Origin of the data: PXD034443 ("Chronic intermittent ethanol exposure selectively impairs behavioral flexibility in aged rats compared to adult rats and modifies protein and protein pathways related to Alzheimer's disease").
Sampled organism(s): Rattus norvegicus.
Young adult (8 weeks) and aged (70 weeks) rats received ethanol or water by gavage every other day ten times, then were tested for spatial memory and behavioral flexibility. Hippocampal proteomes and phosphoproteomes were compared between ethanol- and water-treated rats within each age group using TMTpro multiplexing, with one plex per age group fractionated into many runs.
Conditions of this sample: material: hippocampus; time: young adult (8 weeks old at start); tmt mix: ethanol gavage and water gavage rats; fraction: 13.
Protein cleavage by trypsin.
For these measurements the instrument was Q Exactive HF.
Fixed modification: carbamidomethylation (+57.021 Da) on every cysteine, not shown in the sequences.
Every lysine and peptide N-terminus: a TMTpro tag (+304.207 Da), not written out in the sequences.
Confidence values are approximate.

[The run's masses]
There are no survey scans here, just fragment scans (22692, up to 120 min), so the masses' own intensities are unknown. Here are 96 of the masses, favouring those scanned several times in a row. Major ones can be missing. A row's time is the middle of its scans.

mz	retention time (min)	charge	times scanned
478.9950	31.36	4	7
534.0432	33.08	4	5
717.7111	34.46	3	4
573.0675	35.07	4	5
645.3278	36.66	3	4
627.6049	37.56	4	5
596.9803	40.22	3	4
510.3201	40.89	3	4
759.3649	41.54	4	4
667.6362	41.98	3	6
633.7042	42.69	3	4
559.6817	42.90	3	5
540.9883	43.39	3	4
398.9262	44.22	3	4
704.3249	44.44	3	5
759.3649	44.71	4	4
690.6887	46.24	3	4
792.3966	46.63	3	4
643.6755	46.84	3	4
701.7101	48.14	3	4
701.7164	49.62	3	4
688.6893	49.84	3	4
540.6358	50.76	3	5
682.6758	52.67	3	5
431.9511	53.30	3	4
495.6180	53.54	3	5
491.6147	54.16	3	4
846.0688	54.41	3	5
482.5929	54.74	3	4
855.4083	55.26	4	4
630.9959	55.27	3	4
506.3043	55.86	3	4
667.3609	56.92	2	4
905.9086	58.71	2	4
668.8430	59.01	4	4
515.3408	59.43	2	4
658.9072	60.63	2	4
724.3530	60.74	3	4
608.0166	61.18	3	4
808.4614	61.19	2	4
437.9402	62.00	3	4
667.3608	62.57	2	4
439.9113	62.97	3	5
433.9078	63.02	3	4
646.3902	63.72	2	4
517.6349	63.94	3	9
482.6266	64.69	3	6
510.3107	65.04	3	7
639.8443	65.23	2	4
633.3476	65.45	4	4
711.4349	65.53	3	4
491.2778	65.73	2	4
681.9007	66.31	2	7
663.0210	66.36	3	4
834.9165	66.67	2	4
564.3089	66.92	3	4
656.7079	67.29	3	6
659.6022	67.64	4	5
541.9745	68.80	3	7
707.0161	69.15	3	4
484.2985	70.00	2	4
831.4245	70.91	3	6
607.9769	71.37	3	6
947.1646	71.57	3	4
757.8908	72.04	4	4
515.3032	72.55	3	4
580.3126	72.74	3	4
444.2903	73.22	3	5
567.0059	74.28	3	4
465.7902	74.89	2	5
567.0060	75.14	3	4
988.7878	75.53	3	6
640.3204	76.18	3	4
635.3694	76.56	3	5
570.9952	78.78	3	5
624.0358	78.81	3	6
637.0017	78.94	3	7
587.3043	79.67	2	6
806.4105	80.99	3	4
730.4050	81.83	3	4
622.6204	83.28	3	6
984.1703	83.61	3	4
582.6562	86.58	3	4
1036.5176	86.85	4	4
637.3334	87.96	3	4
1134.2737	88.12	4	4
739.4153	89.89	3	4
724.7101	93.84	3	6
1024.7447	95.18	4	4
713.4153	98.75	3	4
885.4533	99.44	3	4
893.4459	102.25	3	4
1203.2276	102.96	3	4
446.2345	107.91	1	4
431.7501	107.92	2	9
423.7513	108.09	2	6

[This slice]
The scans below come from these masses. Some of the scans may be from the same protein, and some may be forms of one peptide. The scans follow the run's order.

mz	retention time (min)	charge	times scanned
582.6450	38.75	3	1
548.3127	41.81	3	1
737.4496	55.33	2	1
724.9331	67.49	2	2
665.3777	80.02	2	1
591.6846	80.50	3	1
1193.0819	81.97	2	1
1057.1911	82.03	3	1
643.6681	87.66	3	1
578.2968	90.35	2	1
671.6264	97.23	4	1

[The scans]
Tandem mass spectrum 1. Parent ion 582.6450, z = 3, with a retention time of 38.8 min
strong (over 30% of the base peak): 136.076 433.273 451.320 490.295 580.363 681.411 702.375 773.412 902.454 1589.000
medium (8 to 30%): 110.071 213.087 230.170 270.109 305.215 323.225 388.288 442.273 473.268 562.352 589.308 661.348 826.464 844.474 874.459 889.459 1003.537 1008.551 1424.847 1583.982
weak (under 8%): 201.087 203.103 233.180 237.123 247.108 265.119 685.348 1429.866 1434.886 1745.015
Ion assignments: y(1) (451.320) | y(2) (580.363) | y(3) (681.411) | y(4) (844.474) | b(1) (433.273) | b(2) (490.295) | b(4) (702.375) | b(5) (773.412) | b(6) (902.454) | y(2)-H2O (562.352) | y(4)-H2O (826.464) | b(2)-NH3 (473.268) | b(4)-NH3 (685.348) | a(6) (874.459) | internal AE (201.087) | internal PD (213.087) | internal YT-CO (237.123) | internal YT-H2O (247.108) | internal YT (265.119) | internal GPD (270.109) | Y immonium (136.076) | tag ion (305.215)
What it could be:
1. QGPDAEYTEK	near certain
Protein: Ephrin type-B receptor 3 (Ephb3, A6JS76)

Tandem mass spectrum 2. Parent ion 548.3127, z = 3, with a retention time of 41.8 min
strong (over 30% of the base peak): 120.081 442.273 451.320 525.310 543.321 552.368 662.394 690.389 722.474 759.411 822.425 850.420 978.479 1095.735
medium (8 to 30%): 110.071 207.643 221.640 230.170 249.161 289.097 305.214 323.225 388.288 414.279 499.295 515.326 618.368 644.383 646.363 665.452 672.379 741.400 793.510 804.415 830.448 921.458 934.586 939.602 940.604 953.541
Ion assignments: y(1) (451.320) | y(2) (552.368) | y(3) (665.452) | y(4) (722.474) | y(5) (793.510) | y(6) (953.541) | b(1) (442.273) | b(1)^2+ (221.640) | b(2) (543.321) | b(3) (690.389) | b(4) (850.420) | b(5) (921.458) | b(6) (978.479) | b(2)-H2O (525.310) | b(3)-H2O (672.379) | a(1) (414.279) | a(2) (515.326) | a(3) (662.394) | a(4) (822.425) | internal CAG (289.097) | H immonium (110.071) | F immonium (120.081) | tag ion (305.214)
What it could be:
1. HTFCAGLTK	near certain
Protein: Haptoglobin (Hp, P06866)

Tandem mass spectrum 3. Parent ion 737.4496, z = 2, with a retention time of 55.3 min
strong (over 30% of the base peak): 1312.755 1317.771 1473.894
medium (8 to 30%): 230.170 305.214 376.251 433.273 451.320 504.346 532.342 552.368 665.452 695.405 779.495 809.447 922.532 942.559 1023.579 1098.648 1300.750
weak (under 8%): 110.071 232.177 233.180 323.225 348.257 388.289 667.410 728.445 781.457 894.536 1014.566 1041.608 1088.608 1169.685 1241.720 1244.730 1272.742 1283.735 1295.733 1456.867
Ion assignments: y(1) (451.320) | y(2) (552.368) | y(3) (665.452) | y(4) (779.495) | y(5) (942.559) | y(7) (1098.648) | b(1) (376.251) | b(2) (433.273) | b(3) (532.342) | b(4) (695.405) | b(5) (809.447) | b(6) (922.532) | b(7) (1023.579) | a(1) (348.257) | a(3) (504.346) | a(4) (667.410) | a(5) (781.457) | a(6) (894.536) | parent-H2O^2+ (728.445) | parent (1473.894) | tag ion (305.214)
What it could be:
1. AGVYNLTK	near certain
Protein: Peroxisomal trans-2-enoyl-CoA reductase (Pecr, Q9WVK3)

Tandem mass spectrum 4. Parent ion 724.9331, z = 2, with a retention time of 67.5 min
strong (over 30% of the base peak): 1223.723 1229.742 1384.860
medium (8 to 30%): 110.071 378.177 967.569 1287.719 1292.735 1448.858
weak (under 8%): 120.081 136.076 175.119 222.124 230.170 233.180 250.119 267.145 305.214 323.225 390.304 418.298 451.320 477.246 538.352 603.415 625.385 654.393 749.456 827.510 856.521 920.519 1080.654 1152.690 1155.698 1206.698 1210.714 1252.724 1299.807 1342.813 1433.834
Ion assignments: y(1) (175.119) | y(8) (827.510) | b(1) (418.298) | b(6) (920.519) | y(10)-CH4SO (967.569) | b(6)-CH4SO (856.521) | a(1) (390.304) | parent (1448.858) | tag ion (305.214)
What it could be:
1. LGM(+15.99)VQAIVAAR	very likely
Protein: Laminin subunit beta-2 (Lamb2, P15800)

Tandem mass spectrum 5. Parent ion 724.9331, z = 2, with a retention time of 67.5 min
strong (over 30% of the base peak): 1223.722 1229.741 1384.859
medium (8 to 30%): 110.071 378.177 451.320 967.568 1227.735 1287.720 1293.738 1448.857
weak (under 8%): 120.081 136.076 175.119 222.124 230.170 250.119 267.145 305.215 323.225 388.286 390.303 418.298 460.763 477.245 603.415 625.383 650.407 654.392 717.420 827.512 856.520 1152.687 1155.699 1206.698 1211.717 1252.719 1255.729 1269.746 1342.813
The same precursor as scan 4 and at about the same time. Shared peaks include scan 4's b(1), y(1) and y(8).
Ion assignments: y(1) (175.119) | y(8) (827.512) | b(1) (418.298) | y(10)-CH4SO (967.568) | b(6)-CH4SO (856.520) | a(1) (390.303) | parent (1448.857) | tag ion (305.215)
What it could be:
1. LGM(+15.99)VQAIVAAR	very likely
Protein: Laminin subunit beta-2 (Lamb2, P15800)

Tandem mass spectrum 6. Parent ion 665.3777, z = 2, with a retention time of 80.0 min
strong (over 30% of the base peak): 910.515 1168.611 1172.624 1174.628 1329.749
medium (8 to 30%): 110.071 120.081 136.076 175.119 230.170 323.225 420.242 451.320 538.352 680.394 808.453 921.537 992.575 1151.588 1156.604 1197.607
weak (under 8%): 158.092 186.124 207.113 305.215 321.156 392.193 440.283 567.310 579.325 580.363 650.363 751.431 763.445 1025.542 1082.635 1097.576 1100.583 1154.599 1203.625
Ion assignments: y(1) (175.119) | y(5) (579.325) | y(6) (650.363) | y(7) (763.445) | y(8) (910.515) | b(1) (420.242) | b(2) (567.310) | b(3) (680.394) | b(4) (751.431) | b(5) (808.453) | b(6) (921.537) | b(7) (992.575) | y(1)-NH3 (158.092) | y(2)-NH3 (321.156) | y(3)-NH3 (392.193) | parent (1329.749) | F immonium (120.081) | Y immonium (136.076) | tag ion (305.215)
What it could be:
1. DFLAGLAYR	near certain
Protein: Tryptophan 5-hydroxylase 2 (Tph2, Q8CGU9)

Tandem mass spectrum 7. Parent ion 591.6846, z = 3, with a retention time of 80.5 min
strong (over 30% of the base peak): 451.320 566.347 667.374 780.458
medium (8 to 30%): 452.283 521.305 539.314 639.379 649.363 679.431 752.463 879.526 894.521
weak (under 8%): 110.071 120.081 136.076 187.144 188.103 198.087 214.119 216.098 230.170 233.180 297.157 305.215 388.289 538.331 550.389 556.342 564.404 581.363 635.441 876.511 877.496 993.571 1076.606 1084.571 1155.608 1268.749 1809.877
Ion assignments: y(1) (451.320) | y(2) (566.347) | y(3) (679.431) | y(5) (894.521) | b(1) (452.283) | b(2) (539.314) | b(3) (667.374) | b(4) (780.458) | b(5) (879.526) | b(6) (993.571) | y(5)-H2O (876.511) | y(5)-NH3 (877.496) | b(2)-H2O (521.305) | b(3)-H2O (649.363) | b(7)-H2O (1076.606) | a(3) (639.379) | a(4) (752.463) | internal SQ-CO (188.103) | internal SQ-H2O (198.087) | internal VN (214.119) | internal SQ (216.098) | F immonium (120.081) | tag ion (305.215)
What it could be:
1. FSQIVNTLDK	near certain
Protein: Ephrin type-B receptor 3 (Ephb3, A6JS76)

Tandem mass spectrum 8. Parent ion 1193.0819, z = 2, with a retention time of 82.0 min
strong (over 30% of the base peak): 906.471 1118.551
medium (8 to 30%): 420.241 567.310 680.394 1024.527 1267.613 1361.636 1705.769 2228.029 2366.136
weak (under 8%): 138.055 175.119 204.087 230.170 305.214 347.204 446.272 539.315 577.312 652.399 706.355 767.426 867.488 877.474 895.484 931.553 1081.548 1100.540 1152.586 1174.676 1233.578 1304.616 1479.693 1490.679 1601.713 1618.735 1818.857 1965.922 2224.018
Ion assignments: y(1) (175.119) | y(3) (347.204) | y(4) (446.272) | y(5) (577.312) | y(6) (706.355) | y(8) (906.471) | y(10) (1118.551) | y(11) (1233.578) | y(12) (1304.616) | y(13) (1361.636) | y(14) (1490.679) | y(15) (1618.735) | y(16) (1705.769) | y(17) (1818.857) | y(18) (1965.922) | b(1) (420.241) | b(2) (567.310) | b(3) (680.394) | b(4) (767.426) | b(5) (895.484) | b(6) (1024.527) | b(7) (1081.548) | b(8) (1152.586) | b(9) (1267.613) | b(11) (1479.693) | y(10)-H2O (1100.540) | y(15)-NH3 (1601.713) | b(5)-H2O (877.474) | a(2) (539.315) | a(3) (652.399) | a(5) (867.488) | tag ion (305.214)
What it could be:
1. DFLSQEGADPDSIEMVATR	near certain
Protein: Laminin subunit beta-2 (Lamb2, P15800)

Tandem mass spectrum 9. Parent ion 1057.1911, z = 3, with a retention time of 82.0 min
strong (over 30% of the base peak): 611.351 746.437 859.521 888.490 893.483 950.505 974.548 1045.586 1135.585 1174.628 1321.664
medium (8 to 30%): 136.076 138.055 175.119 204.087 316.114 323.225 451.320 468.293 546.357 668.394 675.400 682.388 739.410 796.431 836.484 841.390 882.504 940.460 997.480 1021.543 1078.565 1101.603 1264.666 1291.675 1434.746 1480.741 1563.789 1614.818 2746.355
Ion assignments: y(1) (451.320) | y(2) (611.351) | y(3) (682.388) | y(4) (739.410) | y(5) (796.431) | y(6) (893.483) | y(7) (950.505) | y(8) (1021.543) | y(9) (1078.565) | y(10) (1135.585) | y(12) (1291.675) | b(2) (546.357) | b(3) (675.400) | b(4) (746.437) | b(5) (859.521) | b(6) (974.548) | b(7) (1045.586) | b(8) (1174.628) | b(9) (1321.664) | b(10) (1434.746) | b(11) (1563.789) | b(12)-CH4SO (1614.818) | internal DAE (316.114)
What it could be:
1. LQEALDAEM(+15.99)LEDEAGVGGAGPGGACK	near certain
Protein: Heterogeneous nuclear ribonucleoprotein U-like protein 2 (Hnrnpul2, A6HZV0)

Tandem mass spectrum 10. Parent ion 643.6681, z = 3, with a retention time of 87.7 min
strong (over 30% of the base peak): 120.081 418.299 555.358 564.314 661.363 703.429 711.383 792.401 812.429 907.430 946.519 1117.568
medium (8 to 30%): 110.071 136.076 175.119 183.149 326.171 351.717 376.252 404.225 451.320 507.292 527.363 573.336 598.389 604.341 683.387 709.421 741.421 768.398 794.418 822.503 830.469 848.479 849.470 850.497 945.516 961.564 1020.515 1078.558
Ion assignments: y(1) (175.119) | y(4) (404.225) | y(6) (604.341) | y(7) (661.363) | y(8) (792.401) | y(9) (907.430) | y(10) (1020.515) | y(11) (1117.568) | b(1) (376.252) | b(2) (507.292) | b(3) (564.314) | b(4) (711.383) | b(5) (812.429) | b(5)-H2O (794.418) | a(4) (683.387) | internal PLD (326.171) | F immonium (120.081)
What it could be:
1. AMGFTPLDMGSLASAR	near certain
Protein: Metalloreductase STEAP3 (Steap3, Q5RKL5)

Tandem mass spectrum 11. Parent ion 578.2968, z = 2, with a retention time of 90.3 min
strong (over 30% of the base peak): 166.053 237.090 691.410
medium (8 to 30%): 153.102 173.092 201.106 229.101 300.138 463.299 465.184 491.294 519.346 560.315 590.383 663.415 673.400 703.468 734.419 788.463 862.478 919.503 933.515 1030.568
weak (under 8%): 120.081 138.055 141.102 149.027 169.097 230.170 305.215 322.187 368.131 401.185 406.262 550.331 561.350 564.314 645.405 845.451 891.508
Ion assignments: y(1) (166.053) | y(2) (237.090) | y(3) (368.131) | y(4) (465.184) | b(1) (491.294) | b(3) (691.410) | b(4) (788.463) | b(5) (919.503) | y(2)-CH4SO (173.092) | y(4)-CH4SO (401.185) | b(2)-H2O (560.315) | b(3)-H2O (673.400) | a(1) (463.299) | a(2) (550.331) | a(3) (663.415) | a(5) (891.508) | internal PM-CO (201.106) | internal PM (229.101) | internal PMA (300.138) | tag ion (305.215)
What it could be:
1. WSLPMAM(+15.99)	near certain
Protein: Succinate dehydrogenase cytochrome b560 subunit, mitochondrial (Sdhc, F7FI92)

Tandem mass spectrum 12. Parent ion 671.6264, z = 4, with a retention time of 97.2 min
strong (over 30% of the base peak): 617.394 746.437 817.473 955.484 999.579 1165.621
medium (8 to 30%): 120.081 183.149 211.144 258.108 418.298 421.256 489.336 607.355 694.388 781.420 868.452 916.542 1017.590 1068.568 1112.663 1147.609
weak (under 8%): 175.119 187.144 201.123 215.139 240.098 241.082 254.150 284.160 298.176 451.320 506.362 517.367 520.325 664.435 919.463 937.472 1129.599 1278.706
Ion assignments: y(1) (175.119) | y(3) (421.256) | y(4) (520.325) | y(5) (607.355) | y(6) (694.388) | y(7) (781.420) | y(8) (868.452) | y(9) (955.484) | y(10) (1068.568) | y(11) (1165.621) | y(12) (1278.706) | b(1) (418.298) | b(2) (489.336) | b(3) (617.394) | b(4) (746.437) | b(5) (817.473) | b(6) (916.542) | b(7) (1017.590) | y(9)-H2O (937.472) | y(11)-H2O (1147.609) | b(7)-H2O (999.579) | b(8)-H2O (1112.663) | internal LP-CO (183.149) | internal TL-CO (187.144) | internal VT (201.123) | internal LP (211.144) | internal TL (215.139) | internal QE-H2O (240.098) | internal QE (258.108) | internal SLP (298.176) | F immonium (120.081)
What it could be:
1. LAQEAVTLSTSLPLSSSSSVFVR	near certain
Protein: Dual E2 ubiquitin-conjugating enzyme/E3 ubiquitin-protein ligase BIRC6 (Birc6, A0A0G2JZ53)

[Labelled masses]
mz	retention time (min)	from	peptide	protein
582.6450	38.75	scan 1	QGPDAEYTEK	Ephb3
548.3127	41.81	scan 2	HTFCAGLTK	Hp
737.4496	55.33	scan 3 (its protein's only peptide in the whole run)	AGVYNLTK	Pecr (rests on one peptide)
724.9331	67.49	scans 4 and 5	LGM(+15.99)VQAIVAAR	Lamb2
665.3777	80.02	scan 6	DFLAGLAYR	Tph2
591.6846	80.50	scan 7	FSQIVNTLDK	Ephb3
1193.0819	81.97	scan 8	DFLSQEGADPDSIEMVATR	Lamb2
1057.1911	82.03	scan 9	LQEALDAEM(+15.99)LEDEAGVGGAGPGGACK	Hnrnpul2
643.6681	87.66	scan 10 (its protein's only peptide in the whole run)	AMGFTPLDMGSLASAR	Steap3 (rests on one peptide)
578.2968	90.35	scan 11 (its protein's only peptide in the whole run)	WSLPMAM(+15.99)	Sdhc (rests on one peptide)
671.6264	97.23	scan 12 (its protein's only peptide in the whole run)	LAQEAVTLSTSLPLSSSSSVFVR	Birc6 (rests on one peptide)

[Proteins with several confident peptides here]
- Scans 1 and 7: 2 peptides of Ephrin type-B receptor 3 (Ephb3, A6JS76). These scans cover residues 582-591 and 880-889 of its 1048 residues.
- Scans 4, 5 and 8: 2 peptides of Laminin subunit beta-2 (Lamb2, P15800). These scans cover residues 1241-1251 and 1524-1542 of its 1801 residues.